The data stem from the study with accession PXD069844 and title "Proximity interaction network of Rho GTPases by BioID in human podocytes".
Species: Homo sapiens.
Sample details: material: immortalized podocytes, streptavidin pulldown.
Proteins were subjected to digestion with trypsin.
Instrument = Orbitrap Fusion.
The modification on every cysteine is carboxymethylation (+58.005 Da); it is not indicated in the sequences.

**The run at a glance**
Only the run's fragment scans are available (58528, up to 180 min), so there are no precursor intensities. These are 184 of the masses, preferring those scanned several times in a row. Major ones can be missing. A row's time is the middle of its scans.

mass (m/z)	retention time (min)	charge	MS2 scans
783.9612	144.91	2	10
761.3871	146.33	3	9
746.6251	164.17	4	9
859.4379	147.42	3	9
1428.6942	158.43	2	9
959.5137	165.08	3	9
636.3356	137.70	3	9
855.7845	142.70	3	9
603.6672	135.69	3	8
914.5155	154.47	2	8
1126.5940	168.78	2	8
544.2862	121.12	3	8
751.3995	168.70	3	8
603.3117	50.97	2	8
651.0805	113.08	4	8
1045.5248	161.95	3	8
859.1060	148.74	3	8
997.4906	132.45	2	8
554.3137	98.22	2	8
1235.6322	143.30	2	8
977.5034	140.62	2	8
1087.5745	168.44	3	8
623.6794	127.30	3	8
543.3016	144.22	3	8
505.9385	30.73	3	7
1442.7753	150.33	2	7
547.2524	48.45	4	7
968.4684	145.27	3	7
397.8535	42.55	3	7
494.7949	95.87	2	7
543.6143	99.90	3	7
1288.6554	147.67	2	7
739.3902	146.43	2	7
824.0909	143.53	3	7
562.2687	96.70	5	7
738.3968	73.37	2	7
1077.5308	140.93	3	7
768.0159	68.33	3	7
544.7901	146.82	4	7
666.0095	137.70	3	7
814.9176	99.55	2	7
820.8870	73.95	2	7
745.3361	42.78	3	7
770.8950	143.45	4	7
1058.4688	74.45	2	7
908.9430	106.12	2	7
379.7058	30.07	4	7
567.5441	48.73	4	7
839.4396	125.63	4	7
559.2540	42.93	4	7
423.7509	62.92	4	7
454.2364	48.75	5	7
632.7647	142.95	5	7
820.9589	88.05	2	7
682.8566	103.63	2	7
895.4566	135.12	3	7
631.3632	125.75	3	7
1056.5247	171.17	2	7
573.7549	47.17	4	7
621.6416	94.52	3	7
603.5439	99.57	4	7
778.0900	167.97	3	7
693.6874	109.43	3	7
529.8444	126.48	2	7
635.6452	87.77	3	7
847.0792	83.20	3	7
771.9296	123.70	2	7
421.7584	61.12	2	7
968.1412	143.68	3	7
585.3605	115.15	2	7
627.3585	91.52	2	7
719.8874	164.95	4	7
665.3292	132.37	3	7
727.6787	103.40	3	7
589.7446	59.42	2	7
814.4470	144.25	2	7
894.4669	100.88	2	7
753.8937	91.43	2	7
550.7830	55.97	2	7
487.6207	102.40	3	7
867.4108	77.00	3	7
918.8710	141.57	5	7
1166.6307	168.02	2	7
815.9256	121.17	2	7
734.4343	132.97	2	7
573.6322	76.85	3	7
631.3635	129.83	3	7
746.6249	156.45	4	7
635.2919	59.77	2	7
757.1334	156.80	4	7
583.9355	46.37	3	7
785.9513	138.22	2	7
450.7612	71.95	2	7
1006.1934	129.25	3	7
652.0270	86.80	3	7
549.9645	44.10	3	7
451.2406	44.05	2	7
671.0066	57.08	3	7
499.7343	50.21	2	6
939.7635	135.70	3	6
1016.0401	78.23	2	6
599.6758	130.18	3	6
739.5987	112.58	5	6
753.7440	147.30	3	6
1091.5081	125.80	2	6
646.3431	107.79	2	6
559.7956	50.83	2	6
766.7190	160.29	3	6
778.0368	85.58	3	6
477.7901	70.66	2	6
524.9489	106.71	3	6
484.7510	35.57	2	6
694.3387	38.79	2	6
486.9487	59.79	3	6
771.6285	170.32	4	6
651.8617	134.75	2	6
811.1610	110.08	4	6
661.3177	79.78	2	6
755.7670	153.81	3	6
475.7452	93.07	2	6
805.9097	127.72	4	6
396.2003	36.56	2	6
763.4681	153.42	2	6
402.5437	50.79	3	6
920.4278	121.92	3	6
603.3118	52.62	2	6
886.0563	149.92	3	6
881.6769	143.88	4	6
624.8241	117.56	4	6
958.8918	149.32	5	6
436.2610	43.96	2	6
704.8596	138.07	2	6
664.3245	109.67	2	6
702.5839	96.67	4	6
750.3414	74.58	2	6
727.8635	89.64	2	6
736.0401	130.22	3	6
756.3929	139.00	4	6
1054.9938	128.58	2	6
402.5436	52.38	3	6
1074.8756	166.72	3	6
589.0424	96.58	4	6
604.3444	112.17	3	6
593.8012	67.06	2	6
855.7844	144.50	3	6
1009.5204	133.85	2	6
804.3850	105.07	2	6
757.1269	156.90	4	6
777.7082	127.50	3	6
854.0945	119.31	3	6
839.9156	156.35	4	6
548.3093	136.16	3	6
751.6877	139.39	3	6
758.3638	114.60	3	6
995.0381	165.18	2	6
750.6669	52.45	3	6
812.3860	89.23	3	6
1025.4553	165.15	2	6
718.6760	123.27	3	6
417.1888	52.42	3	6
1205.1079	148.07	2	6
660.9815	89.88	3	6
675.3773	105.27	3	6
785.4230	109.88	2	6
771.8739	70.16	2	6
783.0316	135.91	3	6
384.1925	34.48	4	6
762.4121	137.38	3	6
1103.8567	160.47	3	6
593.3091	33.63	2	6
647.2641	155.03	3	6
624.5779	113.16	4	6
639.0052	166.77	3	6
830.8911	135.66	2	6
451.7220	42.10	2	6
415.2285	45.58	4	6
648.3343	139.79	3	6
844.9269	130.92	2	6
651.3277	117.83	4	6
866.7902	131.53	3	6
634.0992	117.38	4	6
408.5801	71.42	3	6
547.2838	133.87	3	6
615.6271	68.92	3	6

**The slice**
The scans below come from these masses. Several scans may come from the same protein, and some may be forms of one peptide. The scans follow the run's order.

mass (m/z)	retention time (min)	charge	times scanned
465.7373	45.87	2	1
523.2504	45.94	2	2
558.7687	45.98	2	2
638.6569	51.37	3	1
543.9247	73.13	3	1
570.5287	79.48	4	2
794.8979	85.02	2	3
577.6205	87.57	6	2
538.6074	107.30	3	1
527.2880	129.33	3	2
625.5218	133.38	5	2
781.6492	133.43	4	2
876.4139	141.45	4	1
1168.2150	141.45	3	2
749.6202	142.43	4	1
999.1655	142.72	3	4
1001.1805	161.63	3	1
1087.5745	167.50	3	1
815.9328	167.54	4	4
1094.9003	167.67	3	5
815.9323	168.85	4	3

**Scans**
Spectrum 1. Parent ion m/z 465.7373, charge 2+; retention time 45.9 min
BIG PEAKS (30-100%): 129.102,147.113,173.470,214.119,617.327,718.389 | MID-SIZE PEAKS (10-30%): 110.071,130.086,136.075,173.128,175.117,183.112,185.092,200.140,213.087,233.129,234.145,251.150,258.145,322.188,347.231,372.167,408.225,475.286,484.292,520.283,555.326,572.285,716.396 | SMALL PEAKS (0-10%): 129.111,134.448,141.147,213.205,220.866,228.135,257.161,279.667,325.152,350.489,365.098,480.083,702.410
Matched peaks: 147.113 is y1 | 234.145 is y2 | 347.231 is y3 | 484.292 is y4 | 555.326 is y5 | 718.389 is y6 | 408.225 is y7^2+ | 213.087 is b2 | 129.102 is y1-18 | 130.086 is y1-17 | 185.092 is a2 | 322.188 is internal-AHL | 372.167 is internal-YAH | 110.071 is Imm-H | 136.075 is Imm-Y
Proposed peptide: DPYAHLSK (prob. 99%)

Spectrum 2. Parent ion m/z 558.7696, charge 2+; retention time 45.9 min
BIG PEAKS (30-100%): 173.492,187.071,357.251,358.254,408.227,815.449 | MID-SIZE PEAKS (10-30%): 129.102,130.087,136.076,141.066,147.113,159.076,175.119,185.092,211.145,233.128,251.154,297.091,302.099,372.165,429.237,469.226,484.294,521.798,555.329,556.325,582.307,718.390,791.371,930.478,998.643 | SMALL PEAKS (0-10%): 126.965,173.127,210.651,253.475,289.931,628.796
Against scan 1, this peptide measures about 186.06 Da heavier. The peaks in common include scan 1's y1, y4, y5, y6 and y7^2+.
Matched peaks: 147.113 is y1 | 484.294 is y4 | 555.329 is y5 | 718.390 is y6 | 815.449 is y7 | 408.227 is y7^2+ | 930.478 is y8 | 187.071 is b2 | 302.099 is b3 | 129.102 is y1-18 | 130.087 is y1-17 | 159.076 is a2 | 469.226 is internal-PYAH | 582.307 is internal-PYAHL | 136.076 is Imm-Y
Proposed peptide: ADDPYAHLSK (prob. 99%)

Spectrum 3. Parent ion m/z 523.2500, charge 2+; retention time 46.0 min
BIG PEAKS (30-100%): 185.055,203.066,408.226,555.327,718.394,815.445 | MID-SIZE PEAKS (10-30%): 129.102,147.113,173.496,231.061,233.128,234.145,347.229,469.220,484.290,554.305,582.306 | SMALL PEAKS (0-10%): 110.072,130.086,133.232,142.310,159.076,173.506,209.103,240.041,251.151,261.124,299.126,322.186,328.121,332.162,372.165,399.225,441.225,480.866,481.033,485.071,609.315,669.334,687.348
Against scan 2, the neutral mass is about 71.04 Da lighter. Shared peaks include scan 2's y1, y4, y5, y6, y7 and y7^2+. Moved by the same mass: scan 2's b3 to 231.061 (b2 here).
Matched peaks: 147.113 is y1 | 234.145 is y2 | 347.229 is y3 | 484.290 is y4 | 555.327 is y5 | 718.394 is y6 | 815.445 is y7 | 408.226 is y7^2+ | 231.061 is b2 | 129.102 is y1-18 | 130.086 is y1-17 | 399.225 is y7-18^2+ | 203.066 is a2 | 209.103 is internal-AH | 233.128 is internal-PY-28 | 251.151 is internal-HL | 261.124 is internal-PY | 322.186 is internal-AHL | 332.162 is internal-PYA | 372.165 is internal-YAH | 469.220 is internal-PYAH | 582.306 is internal-PYAHL | 669.334 is internal-PYAHLS | 110.072 is Imm-H
Proposed peptide: DDPYAHLSK (prob. 99%)

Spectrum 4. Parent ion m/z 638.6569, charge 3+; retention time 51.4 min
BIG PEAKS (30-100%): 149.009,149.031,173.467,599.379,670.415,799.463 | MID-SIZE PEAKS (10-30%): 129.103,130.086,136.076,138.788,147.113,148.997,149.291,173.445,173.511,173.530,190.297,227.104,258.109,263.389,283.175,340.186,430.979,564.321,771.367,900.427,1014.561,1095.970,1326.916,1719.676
Matched peaks: 147.113 is y1 | 599.379 is y5 | 670.415 is y6 | 799.463 is y7 | 1014.561 is y9 | 771.367 is b6 | 900.427 is b7 | 129.103 is y1-18 | 130.086 is y1-17 | 340.186 is internal-PEL
Proposed peptide: RKNQDEESQEAPELLK (prob. 90%)

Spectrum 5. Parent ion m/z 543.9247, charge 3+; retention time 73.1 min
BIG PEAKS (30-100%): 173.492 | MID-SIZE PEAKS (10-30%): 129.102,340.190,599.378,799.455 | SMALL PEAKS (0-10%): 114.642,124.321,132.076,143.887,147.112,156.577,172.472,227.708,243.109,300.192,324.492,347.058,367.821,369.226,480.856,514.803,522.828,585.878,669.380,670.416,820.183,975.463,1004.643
Against scan 4, the neutral mass is about 284.20 Da lighter. The peaks in common include that scan's y1, y5, y6 and y7.
Matched peaks: 147.112 is y1 | 599.378 is y5 | 300.192 is y5^2+ | 670.416 is y6 | 799.455 is y7 | 243.109 is b2 | 129.102 is y1-18
Proposed peptide: NQDEESQEAPELLK (prob. 90%)

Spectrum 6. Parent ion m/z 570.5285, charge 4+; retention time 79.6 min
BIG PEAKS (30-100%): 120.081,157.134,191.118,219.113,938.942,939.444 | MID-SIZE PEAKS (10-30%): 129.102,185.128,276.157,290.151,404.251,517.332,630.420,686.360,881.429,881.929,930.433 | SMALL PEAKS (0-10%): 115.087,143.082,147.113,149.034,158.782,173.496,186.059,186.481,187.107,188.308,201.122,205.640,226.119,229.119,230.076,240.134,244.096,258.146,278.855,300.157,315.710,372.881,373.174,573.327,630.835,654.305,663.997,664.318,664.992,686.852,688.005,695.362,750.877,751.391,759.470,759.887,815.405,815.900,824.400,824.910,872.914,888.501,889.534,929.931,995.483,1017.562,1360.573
Matched peaks: 147.113 is y1 | 276.157 is y2 | 404.251 is y3 | 517.332 is y4 | 630.420 is y5 | 315.710 is y5^2+ | 759.470 is y6 | 888.501 is y7 | 1017.562 is y8 | 573.327 is y9^2+ | 630.835 is y10^2+ | 695.362 is y11^2+ | 759.887 is y12^2+ | 824.400 is y13^2+ | 881.429 is y14^2+ | 938.942 is y15^2+ | 995.483 is y16^2+ | 663.997 is y16^3+ | 219.113 is b2 | 290.151 is b3 | 129.102 is y1-18 | 258.146 is y2-18 | 686.360 is y11-18^2+ | 686.852 is y11-17^2+ | 750.877 is y12-18^2+ | 815.405 is y13-18^2+ | 815.900 is y13-17^2+ | 872.914 is y14-17^2+ | 930.433 is y15-17^2+ | 929.931 is b16-17^2+ | 191.118 is a2 | 115.087 is internal-AA-28 | 143.082 is internal-AA | 157.134 is internal-AL-28 | 185.128 is internal-AL | 201.122 is internal-LD-28 | 229.119 is internal-LD | 230.076 is internal-DN | 300.157 is internal-ALD | 373.174 is internal-EDK | 120.081 is Imm-F | 881.929 is y14^2+ iso1 | 939.444 is y15^2+ iso1
Proposed peptide: FAALDNEEEDKEEEIIKEK (prob. 99%)

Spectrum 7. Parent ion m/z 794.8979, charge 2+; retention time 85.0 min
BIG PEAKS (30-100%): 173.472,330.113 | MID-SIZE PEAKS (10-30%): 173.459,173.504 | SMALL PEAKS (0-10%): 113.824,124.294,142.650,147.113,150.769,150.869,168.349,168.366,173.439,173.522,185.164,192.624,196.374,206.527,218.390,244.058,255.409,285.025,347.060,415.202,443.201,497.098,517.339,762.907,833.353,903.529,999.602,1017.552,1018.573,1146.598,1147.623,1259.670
Matched peaks: 147.113 is y1 | 517.339 is y4 | 903.529 is y8 | 1017.552 is y9 | 1146.598 is y10 | 1259.670 is y11 | 330.113 is b3 | 443.201 is b4 | 415.202 is a4
Proposed peptide: (-17.03)-QAM(+15.99)LENASDIKLEK (prob. 90%)

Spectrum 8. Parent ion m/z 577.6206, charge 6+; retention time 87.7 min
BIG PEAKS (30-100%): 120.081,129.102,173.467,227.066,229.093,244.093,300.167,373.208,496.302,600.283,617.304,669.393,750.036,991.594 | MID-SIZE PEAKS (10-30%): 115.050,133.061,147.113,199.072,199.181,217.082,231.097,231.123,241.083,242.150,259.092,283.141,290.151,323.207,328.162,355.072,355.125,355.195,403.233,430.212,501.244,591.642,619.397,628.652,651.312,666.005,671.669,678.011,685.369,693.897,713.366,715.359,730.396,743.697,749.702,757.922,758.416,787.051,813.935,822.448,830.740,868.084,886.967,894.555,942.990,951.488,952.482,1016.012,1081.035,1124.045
Matched peaks: 147.113 is y1 | 373.208 is y3 | 669.393 is y6 | 894.555 is y8 | 991.594 is y9 | 496.302 is y9^2+ | 757.922 is y13^2+ | 822.448 is y14^2+ | 886.967 is y15^2+ | 591.642 is y15^3+ | 951.488 is y16^2+ | 1016.012 is y17^2+ | 1124.045 is y19^2+ | 749.702 is y19^3+ | 830.740 is y21^3+ | 115.050 is b2 | 229.093 is b3 | 328.162 is b4 | 617.304 is b7 | 730.396 is b8 | 129.102 is y1-18 | 355.195 is y3-18 | 242.150 is y4-18^2+ | 813.935 is y14-17^2+ | 600.283 is b7-17 | 713.366 is b8-17 | 300.167 is a4 | 199.072 is internal-SE-18 | 217.082 is internal-SE | 231.097 is internal-EE-28 | 241.083 is internal-EE-18 | 244.093 is internal-QD | 259.092 is internal-EE | 290.151 is internal-FAA | 323.207 is internal-PPK | 403.233 is internal-FAAL | 619.397 is internal-PPKPAK | 120.081 is Imm-F
Proposed peptide: GGNVFAALIQDQSEEEEEEEKHPPKPAKPEK (prob. 99%)

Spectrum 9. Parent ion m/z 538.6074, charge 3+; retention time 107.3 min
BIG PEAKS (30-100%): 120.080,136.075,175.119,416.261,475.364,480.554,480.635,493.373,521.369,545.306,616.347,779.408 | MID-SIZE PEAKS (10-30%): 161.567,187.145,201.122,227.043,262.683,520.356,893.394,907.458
Matched peaks: 175.119 is y1 | 416.261 is y3 | 545.306 is y4 | 616.347 is y5 | 779.408 is y6 | 907.458 is y7 | 120.080 is Imm-F | 136.075 is Imm-Y
Proposed peptide: IGFFNQQYAEQLR (prob. 99%)

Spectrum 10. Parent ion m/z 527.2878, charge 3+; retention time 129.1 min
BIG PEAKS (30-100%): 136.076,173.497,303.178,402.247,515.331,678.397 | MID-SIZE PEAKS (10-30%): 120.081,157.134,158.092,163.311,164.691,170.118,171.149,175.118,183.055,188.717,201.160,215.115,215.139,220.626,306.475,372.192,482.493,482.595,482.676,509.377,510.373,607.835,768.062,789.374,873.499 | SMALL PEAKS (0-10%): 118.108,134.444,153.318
Matched peaks: 175.118 is y1 | 303.178 is y3 | 402.247 is y4 | 515.331 is y5 | 678.397 is y6 | 789.374 is b7 | 158.092 is y1-17 | 215.115 is y2-17 | 372.192 is b3-18 | 215.139 is a2 | 120.081 is Imm-F | 136.076 is Imm-Y
Proposed peptide: ELFVNADLYIVAGR (prob. 90%)

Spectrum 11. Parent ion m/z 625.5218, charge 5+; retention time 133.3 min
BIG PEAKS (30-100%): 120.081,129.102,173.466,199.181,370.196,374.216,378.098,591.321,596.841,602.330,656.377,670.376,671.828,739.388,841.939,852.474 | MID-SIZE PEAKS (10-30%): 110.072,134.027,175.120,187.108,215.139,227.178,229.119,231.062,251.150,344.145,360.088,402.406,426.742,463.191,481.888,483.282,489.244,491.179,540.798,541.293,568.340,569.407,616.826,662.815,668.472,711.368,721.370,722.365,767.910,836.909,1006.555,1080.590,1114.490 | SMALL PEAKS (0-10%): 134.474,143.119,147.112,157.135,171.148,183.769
Matched peaks: 175.120 is y1 | 374.216 is y3 | 489.244 is y4 | 602.330 is y5 | 739.388 is y6 | 370.196 is y6^2+ | 852.474 is y7 | 426.742 is y7^2+ | 483.282 is y8^2+ | 1080.590 is y9 | 540.798 is y9^2+ | 591.321 is y10^2+ | 671.828 is y11^2+ | 721.370 is y12^2+ | 569.407 is b5 | 668.472 is b6 | 596.841 is b11^2+ | 670.376 is b12^2+ | 841.939 is b15^2+ | 722.365 is y6-17 | 662.815 is y11-18^2+ | 187.108 is internal-VS | 199.181 is internal-LL-28 | 215.139 is internal-TL | 227.178 is internal-LL | 229.119 is internal-LD | 231.062 is internal-DD | 251.150 is internal-IH | 344.145 is internal-LDD | 360.088 is internal-CTD-18 | 378.098 is internal-CTD | 110.072 is Imm-H | 120.081 is Imm-F
Proposed peptide: KTLLIVSHDQGFLDDVCTDIIHLDAQR (prob. 99%)

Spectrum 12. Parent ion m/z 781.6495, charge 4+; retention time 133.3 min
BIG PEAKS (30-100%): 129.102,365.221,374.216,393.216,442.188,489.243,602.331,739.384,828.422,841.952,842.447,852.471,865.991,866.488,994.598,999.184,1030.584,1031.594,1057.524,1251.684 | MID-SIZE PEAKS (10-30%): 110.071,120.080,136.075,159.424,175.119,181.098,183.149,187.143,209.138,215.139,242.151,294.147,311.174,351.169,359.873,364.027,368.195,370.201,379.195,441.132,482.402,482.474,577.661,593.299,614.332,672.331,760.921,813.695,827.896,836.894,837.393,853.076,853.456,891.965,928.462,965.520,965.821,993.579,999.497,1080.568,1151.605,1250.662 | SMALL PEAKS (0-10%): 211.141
Same neutral mass as scan 11, at another charge and at about the same time. Recurring here: that scan's y1, y3, y4, y5, y6, y6^2+, y7 and y9.
Matched peaks: 175.119 is y1 | 374.216 is y3 | 489.243 is y4 | 602.331 is y5 | 739.384 is y6 | 370.201 is y6^2+ | 852.471 is y7 | 1080.568 is y9 | 999.184 is y26^3+ | 841.952 is b15^2+ | 110.071 is Imm-H | 120.080 is Imm-F | 842.447 is b15^2+ iso1
Proposed peptide: KTLLIVSHDQGFLDDVCTDIIHLDAQR (prob. 90%)

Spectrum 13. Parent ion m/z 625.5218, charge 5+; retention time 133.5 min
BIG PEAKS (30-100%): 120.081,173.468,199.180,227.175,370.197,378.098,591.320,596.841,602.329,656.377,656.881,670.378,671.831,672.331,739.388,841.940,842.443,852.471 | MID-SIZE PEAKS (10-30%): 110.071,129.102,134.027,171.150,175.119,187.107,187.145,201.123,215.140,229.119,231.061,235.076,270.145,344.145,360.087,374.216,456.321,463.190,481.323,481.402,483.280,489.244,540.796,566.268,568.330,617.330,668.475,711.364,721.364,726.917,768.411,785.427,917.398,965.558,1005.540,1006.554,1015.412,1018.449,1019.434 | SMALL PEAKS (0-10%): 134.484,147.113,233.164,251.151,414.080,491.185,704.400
Same precursor as scan 11 and at about the same time. The peaks in common include scan 11's y6, y6^2+, y7, y8^2+, y9^2+, y10^2+, y11^2+ and y12^2+.
Matched peaks: 175.119 is y1 | 374.216 is y3 | 489.244 is y4 | 602.329 is y5 | 739.388 is y6 | 370.197 is y6^2+ | 852.471 is y7 | 965.558 is y8 | 483.280 is y8^2+ | 540.796 is y9^2+ | 591.320 is y10^2+ | 671.831 is y11^2+ | 721.364 is y12^2+ | 456.321 is b4 | 668.475 is b6 | 568.330 is b10^2+ | 596.841 is b11^2+ | 670.378 is b12^2+ | 726.917 is b13^2+ | 841.940 is b15^2+ | 187.107 is internal-VS | 187.145 is internal-TL-28 | 199.180 is internal-LL-28 | 201.123 is internal-LD-28 | 215.140 is internal-TL | 227.175 is internal-LL | 229.119 is internal-LD | 231.061 is internal-DD | 251.151 is internal-IH | 344.145 is internal-LDD | 360.087 is internal-CTD-18 | 378.098 is internal-CTD | 491.185 is internal-CTDI | 110.071 is Imm-H | 120.081 is Imm-F | 672.331 is y11^2+ iso1 | 842.443 is b15^2+ iso1
Proposed peptide: KTLLIVSHDQGFLDDVCTDIIHLDAQR (prob. 99%)

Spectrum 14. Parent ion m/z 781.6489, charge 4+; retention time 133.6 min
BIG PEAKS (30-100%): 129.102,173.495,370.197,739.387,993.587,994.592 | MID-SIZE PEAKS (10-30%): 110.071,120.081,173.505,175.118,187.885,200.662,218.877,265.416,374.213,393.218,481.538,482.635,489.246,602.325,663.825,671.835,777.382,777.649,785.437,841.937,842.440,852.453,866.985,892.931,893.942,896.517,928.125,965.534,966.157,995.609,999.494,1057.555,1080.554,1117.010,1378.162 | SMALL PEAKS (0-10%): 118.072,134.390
Same precursor as scan 12 and at about the same time. The peaks in common include scan 12's b15^2+, y1, y3, y4, y5, y6, y6^2+ and y7.
Matched peaks: 175.118 is y1 | 374.213 is y3 | 489.246 is y4 | 602.325 is y5 | 739.387 is y6 | 370.197 is y6^2+ | 852.453 is y7 | 965.534 is y8 | 671.835 is y11^2+ | 892.931 is y15^2+ | 841.937 is b15^2+ | 777.382 is prec-17^4+ | 110.071 is Imm-H | 120.081 is Imm-F | 842.440 is b15^2+ iso1
Proposed peptide: KTLLIVSHDQGFLDDVCTDIIHLDAQR (prob. 90%)

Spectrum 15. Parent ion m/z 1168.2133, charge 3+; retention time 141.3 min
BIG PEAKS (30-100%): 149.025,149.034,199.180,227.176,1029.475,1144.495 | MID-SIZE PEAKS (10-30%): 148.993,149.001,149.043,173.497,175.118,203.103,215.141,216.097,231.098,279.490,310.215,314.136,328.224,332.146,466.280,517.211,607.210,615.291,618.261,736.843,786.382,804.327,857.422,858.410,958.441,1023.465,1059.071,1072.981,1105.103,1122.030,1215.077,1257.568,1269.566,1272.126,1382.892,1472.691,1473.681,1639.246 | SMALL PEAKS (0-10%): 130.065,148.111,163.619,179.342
Matched peaks: 175.118 is y1 | 466.280 is y3 | 857.422 is y6 | 1029.475 is y8 | 1144.495 is y9 | 1257.568 is y10 | 1472.691 is y12 | 736.843 is y12^2+ | 786.382 is y13^2+ | 958.441 is y16^2+ | 1122.030 is y19^2+ | 1215.077 is y20^2+ | 227.176 is b2 | 328.224 is b3 | 310.215 is b3-18 | 199.180 is a2 | 203.103 is internal-TE-28 | 215.141 is internal-IT | 216.097 is internal-TN | 231.098 is internal-TE | 314.136 is internal-TET-18 | 332.146 is internal-TET | 517.211 is internal-NCQL
Proposed peptide: LITETNCQLWVVEEQSVSQIDGDFEDYKR (prob. 90%)

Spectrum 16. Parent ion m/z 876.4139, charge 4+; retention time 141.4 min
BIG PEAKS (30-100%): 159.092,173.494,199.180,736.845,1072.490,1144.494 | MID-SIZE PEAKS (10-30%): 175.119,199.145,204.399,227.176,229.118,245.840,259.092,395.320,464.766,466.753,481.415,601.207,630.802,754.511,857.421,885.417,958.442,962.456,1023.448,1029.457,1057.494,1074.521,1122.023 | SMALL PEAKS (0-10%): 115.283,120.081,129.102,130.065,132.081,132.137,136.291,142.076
Same neutral mass as scan 15, in a different charge state and at about the same time. The peaks in common include that scan's b2, y1, y6, y8, y9, y12^2+, y16^2+ and y19^2+.
Matched peaks: 175.119 is y1 | 857.421 is y6 | 1029.457 is y8 | 1144.494 is y9 | 736.845 is y12^2+ | 958.442 is y16^2+ | 1072.490 is y18^2+ | 1122.023 is y19^2+ | 227.176 is b2 | 1074.521 is b9 | 885.417 is y15-17^2+ | 1057.494 is b9-17 | 199.180 is a2 | 199.145 is internal-VV | 229.118 is internal-VE | 259.092 is internal-EE | 120.081 is Imm-F | 159.092 is Imm-W
Proposed peptide: LITETNCQLWVVEEQSVSQIDGDFEDYKR (prob. 90%)

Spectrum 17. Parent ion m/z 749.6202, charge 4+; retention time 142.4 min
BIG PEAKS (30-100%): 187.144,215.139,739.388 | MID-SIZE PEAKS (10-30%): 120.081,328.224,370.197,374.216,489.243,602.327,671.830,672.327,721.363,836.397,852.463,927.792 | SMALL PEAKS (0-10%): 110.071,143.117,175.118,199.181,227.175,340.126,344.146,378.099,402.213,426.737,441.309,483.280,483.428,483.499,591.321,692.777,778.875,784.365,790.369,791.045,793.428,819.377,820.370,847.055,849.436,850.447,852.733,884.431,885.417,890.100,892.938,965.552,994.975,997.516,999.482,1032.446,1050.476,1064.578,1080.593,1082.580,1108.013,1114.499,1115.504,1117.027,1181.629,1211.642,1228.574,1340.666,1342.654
Against scan 14, the neutral mass is about 128.11 Da lighter. Shared peaks include scan 14's y4, y5, y6, y6^2+, y7, y8, y11^2+ and y15^2+.
Matched peaks: 175.118 is y1 | 374.216 is y3 | 489.243 is y4 | 602.327 is y5 | 739.388 is y6 | 370.197 is y6^2+ | 852.463 is y7 | 426.737 is y7^2+ | 965.552 is y8 | 483.280 is y8^2+ | 1080.593 is y9 | 1181.629 is y10 | 591.321 is y10^2+ | 1342.654 is y11 | 671.830 is y11^2+ | 721.363 is y12^2+ | 778.875 is y13^2+ | 836.397 is y14^2+ | 892.938 is y15^2+ | 994.975 is y17^2+ | 790.369 is y20^3+ | 1228.574 is y21^2+ | 819.377 is y21^3+ | 890.100 is y23^3+ | 927.792 is y24^3+ | 215.139 is b2 | 328.224 is b3 | 441.309 is b4 | 1064.578 is b10 | 1211.642 is b11 | 884.431 is y15-17^2+ | 1050.476 is y18-17^2+ | 1108.013 is y19-17^2+ | 187.144 is a2 | 199.181 is internal-LL-28 | 227.175 is internal-LL | 340.126 is internal-SHD | 344.146 is internal-LDD | 378.099 is internal-CTD | 110.071 is Imm-H | 120.081 is Imm-F | 672.327 is y11^2+ iso1
Proposed peptide: TLLIVSHDQGFLDDVCTDIIHLDAQR (prob. 90%)

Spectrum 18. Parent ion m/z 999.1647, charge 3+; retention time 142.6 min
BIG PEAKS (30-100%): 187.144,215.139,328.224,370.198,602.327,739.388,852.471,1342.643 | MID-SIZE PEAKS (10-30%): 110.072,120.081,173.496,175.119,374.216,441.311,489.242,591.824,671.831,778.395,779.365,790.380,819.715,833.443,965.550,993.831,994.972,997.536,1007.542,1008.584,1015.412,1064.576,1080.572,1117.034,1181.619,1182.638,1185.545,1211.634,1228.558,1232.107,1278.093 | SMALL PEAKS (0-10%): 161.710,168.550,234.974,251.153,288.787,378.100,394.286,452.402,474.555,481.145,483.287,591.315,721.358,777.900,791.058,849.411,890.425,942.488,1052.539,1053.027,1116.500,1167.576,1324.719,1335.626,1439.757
Same neutral mass as scan 17, at another charge and at about the same time. Recurring here: scan 17's y9, y10, y10^2+, y11, y11^2+, y12^2+, y17^2+ and y21^2+.
Matched peaks: 175.119 is y1 | 374.216 is y3 | 489.242 is y4 | 602.327 is y5 | 739.388 is y6 | 370.198 is y6^2+ | 852.471 is y7 | 965.550 is y8 | 483.287 is y8^2+ | 1080.572 is y9 | 1181.619 is y10 | 591.315 is y10^2+ | 1342.643 is y11 | 671.831 is y11^2+ | 721.358 is y12^2+ | 994.972 is y17^2+ | 1116.500 is y19^2+ | 1228.558 is y21^2+ | 1278.093 is y22^2+ | 215.139 is b2 | 328.224 is b3 | 441.311 is b4 | 1007.542 is b9 | 1064.576 is b10 | 1211.634 is b11 | 1324.719 is b12 | 1439.757 is b13 | 777.900 is b14^2+ | 187.144 is a2 | 251.153 is internal-IH | 378.100 is internal-CTD | 110.072 is Imm-H | 120.081 is Imm-F | 778.395 is b14^2+ iso1
Proposed peptide: TLLIVSHDQGFLDDVCTDIIHLDAQR (prob. 99%)

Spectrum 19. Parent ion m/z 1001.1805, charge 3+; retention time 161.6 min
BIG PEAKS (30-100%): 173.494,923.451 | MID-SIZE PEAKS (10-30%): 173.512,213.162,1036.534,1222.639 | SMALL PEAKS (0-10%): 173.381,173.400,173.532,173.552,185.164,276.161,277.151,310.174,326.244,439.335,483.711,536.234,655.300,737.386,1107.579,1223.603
Matched peaks: 310.174 is y2 | 737.386 is y6 | 923.451 is y8 | 1036.534 is y9 | 1107.579 is y10 | 213.162 is b2 | 326.244 is b3 | 439.335 is b4 | 536.234 is y4-17 | 185.164 is a2
Proposed peptide: VLILDEPTNNLDIESIDALGEAINEYK (prob. 90%)

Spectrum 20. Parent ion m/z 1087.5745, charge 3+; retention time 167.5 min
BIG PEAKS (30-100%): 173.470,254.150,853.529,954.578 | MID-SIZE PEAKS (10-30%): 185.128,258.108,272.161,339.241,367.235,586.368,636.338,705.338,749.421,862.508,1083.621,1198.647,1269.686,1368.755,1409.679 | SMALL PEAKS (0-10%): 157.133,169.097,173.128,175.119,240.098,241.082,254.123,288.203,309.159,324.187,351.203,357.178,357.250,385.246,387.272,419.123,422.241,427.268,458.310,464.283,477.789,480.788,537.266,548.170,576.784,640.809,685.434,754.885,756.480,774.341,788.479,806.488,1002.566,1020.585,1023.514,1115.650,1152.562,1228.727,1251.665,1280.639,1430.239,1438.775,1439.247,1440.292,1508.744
Matched peaks: 175.119 is y1 | 288.203 is y2 | 387.272 is y3 | 458.310 is y4 | 586.368 is y5 | 685.434 is y6 | 756.480 is y7 | 853.529 is y8 | 427.268 is y8^2+ | 954.578 is y9 | 477.789 is y9^2+ | 1083.621 is y10 | 1198.647 is y11 | 1269.686 is y12 | 1368.755 is y13 | 185.128 is b2 | 272.161 is b3 | 385.246 is b4 | 806.488 is b8 | 1020.585 is b10 | 1251.665 is y12-18 | 1430.239 is y26-17^2+ | 254.150 is b3-18 | 367.235 is b4-18 | 464.283 is b5-18 | 788.479 is b8-18 | 1002.566 is b10-18 | 1115.650 is b11-18 | 1228.727 is b12-18 | 157.133 is a2 | 357.250 is a4 | 169.097 is internal-PA | 240.098 is internal-EQ-18 | 258.108 is internal-EQ | 309.159 is internal-PPN | 357.178 is internal-QEV | 419.123 is internal-CEQ | 422.241 is internal-IPPN | 537.266 is internal-PPNID | 548.170 is internal-CEQE | 636.338 is internal-PPNIDV
Proposed peptide: ALSIPPNIDVLLCEQEVVADETPAVQAVLR (prob. 99%)

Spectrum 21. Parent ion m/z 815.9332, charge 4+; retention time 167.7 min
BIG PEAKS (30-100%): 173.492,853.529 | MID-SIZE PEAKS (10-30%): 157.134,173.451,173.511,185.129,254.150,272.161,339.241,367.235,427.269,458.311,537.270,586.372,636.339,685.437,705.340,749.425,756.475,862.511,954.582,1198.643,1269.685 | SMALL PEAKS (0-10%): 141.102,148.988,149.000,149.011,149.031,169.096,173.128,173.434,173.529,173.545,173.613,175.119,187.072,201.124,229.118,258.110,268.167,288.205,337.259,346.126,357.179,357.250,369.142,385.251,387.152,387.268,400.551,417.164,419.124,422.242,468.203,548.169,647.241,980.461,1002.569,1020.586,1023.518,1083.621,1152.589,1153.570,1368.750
Same neutral mass as scan 20, at another charge and at about the same time. The peaks in common include that scan's y7, y8, y8^2+, y9, y10, y11, y12 and y13.
Matched peaks: 175.119 is y1 | 288.205 is y2 | 387.268 is y3 | 458.311 is y4 | 586.372 is y5 | 685.437 is y6 | 756.475 is y7 | 853.529 is y8 | 427.269 is y8^2+ | 954.582 is y9 | 1083.621 is y10 | 1198.643 is y11 | 1269.685 is y12 | 1368.750 is y13 | 185.129 is b2 | 272.161 is b3 | 385.251 is b4 | 1020.586 is b10 | 254.150 is b3-18 | 367.235 is b4-18 | 1002.569 is b10-18 | 157.134 is a2 | 357.250 is a4 | 141.102 is internal-PA-28 | 169.096 is internal-PA | 173.128 is internal-LS-28 | 187.072 is internal-AD | 201.124 is internal-LS | 229.118 is internal-ID | 258.110 is internal-EQ | 268.167 is internal-PAV | 346.126 is internal-DET | 357.179 is internal-QEV | 369.142 is internal-EQE-18 | 387.152 is internal-EQE | 417.164 is internal-ADET | 419.124 is internal-CEQ | 422.242 is internal-IPPN | 537.270 is internal-PPNID | 548.169 is internal-CEQE | 636.339 is internal-PPNIDV
Proposed peptide: ALSIPPNIDVLLCEQEVVADETPAVQAVLR (prob. 99%)

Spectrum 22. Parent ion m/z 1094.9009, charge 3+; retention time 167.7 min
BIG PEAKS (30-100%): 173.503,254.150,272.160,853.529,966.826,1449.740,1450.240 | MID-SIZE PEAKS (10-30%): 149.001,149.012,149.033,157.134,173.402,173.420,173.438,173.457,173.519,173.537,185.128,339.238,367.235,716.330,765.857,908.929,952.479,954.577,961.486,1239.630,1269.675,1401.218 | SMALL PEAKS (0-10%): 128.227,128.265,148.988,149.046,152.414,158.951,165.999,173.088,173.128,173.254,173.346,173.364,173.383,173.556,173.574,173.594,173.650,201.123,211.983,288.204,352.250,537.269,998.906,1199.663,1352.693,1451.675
Matched peaks: 288.204 is y2 | 853.529 is y8 | 954.577 is y9 | 1269.675 is y12 | 1352.693 is y24^2+ | 1401.218 is y25^2+ | 1449.740 is y26^2+ | 185.128 is b2 | 272.160 is b3 | 254.150 is b3-18 | 367.235 is b4-18 | 157.134 is a2 | 1450.240 is y26^2+ iso1
Proposed peptide: ALSIPPNIDVLLCEQEVVADETPAVQAVLR with a sodium ion in place of a proton (+21.982 Da) (unlocalised) (prob. 40%)

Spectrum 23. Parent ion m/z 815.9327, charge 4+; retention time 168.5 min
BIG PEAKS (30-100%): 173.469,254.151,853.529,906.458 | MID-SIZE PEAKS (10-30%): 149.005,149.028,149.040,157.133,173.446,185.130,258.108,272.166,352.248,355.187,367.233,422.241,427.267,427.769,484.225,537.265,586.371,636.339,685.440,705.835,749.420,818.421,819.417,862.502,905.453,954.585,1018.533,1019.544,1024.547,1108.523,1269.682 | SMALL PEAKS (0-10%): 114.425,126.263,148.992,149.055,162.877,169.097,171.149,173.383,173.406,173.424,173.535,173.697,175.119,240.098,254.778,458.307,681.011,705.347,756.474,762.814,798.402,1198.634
The same neutral mass as scan 20, at another charge. The peaks in common include that scan's y5, y6, y7, y8, y8^2+, y9, y11 and y12.
Matched peaks: 175.119 is y1 | 458.307 is y4 | 586.371 is y5 | 685.440 is y6 | 756.474 is y7 | 853.529 is y8 | 427.267 is y8^2+ | 954.585 is y9 | 1198.634 is y11 | 1269.682 is y12 | 185.130 is b2 | 254.151 is b3-18 | 367.233 is b4-18 | 157.133 is a2 | 422.241 is internal-IPPN | 537.265 is internal-PPNID | 636.339 is internal-PPNIDV
Proposed peptide: ALSIPPNIDVLLCEQEVVADETPAVQAVLR (prob. 90%)

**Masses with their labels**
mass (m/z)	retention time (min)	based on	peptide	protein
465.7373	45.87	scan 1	DPYAHLSK	ABCF1
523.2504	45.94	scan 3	DDPYAHLSK	ABCF1
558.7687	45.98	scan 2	ADDPYAHLSK	ABCF1
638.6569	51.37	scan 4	RKNQDEESQEAPELLK	ABCF1
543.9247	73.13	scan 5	NQDEESQEAPELLK	ABCF1
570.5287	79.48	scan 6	FAALDNEEEDKEEEIIKEK	ABCF1
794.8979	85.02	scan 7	(-17.03)-QAM(+15.99)LENASDIKLEK	ABCF1
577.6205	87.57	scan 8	GGNVFAALIQDQSEEEEEEEKHPPKPAKPEK	ABCF1
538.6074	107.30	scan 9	IGFFNQQYAEQLR	ABCF1
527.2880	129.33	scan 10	ELFVNADLYIVAGR	ABCF1
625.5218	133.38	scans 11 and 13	KTLLIVSHDQGFLDDVCTDIIHLDAQR	ABCF1
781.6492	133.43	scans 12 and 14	KTLLIVSHDQGFLDDVCTDIIHLDAQR	ABCF1
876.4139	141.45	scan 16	LITETNCQLWVVEEQSVSQIDGDFEDYKR	ABCF1
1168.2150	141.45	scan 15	LITETNCQLWVVEEQSVSQIDGDFEDYKR	ABCF1
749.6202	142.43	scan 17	TLLIVSHDQGFLDDVCTDIIHLDAQR	ABCF1
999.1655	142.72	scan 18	TLLIVSHDQGFLDDVCTDIIHLDAQR	ABCF1
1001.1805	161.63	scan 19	VLILDEPTNNLDIESIDALGEAINEYK	ABCF1
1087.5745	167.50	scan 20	ALSIPPNIDVLLCEQEVVADETPAVQAVLR	ABCF1
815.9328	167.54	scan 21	ALSIPPNIDVLLCEQEVVADETPAVQAVLR	ABCF1
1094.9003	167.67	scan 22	ALSIPPNIDVLLCEQEVVADETPAVQAVLR plus a sodium ion in place of a proton (+21.982 Da), site not determined (only a guess)	ABCF1, if the peptide is right
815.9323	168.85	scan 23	ALSIPPNIDVLLCEQEVVADETPAVQAVLR	ABCF1

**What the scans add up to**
- Scans 1, 2, 3, 4, 5, 6, 7, 8, 9, 10, 11, 12, 13, 14, 15, 16, 17, 18, 19, 20, 21 and 23: 15 peptides of ATP-binding cassette sub-family F member 1 (ABCF1, Q8NE71). These scans cover residues 128-158, 193-211, 246-255, 295-308, 317-330, 353-382, 499-525, 588-603, 690-702, 763-789 and 801-829 of its 845 residues. Scan 22 may belong here too.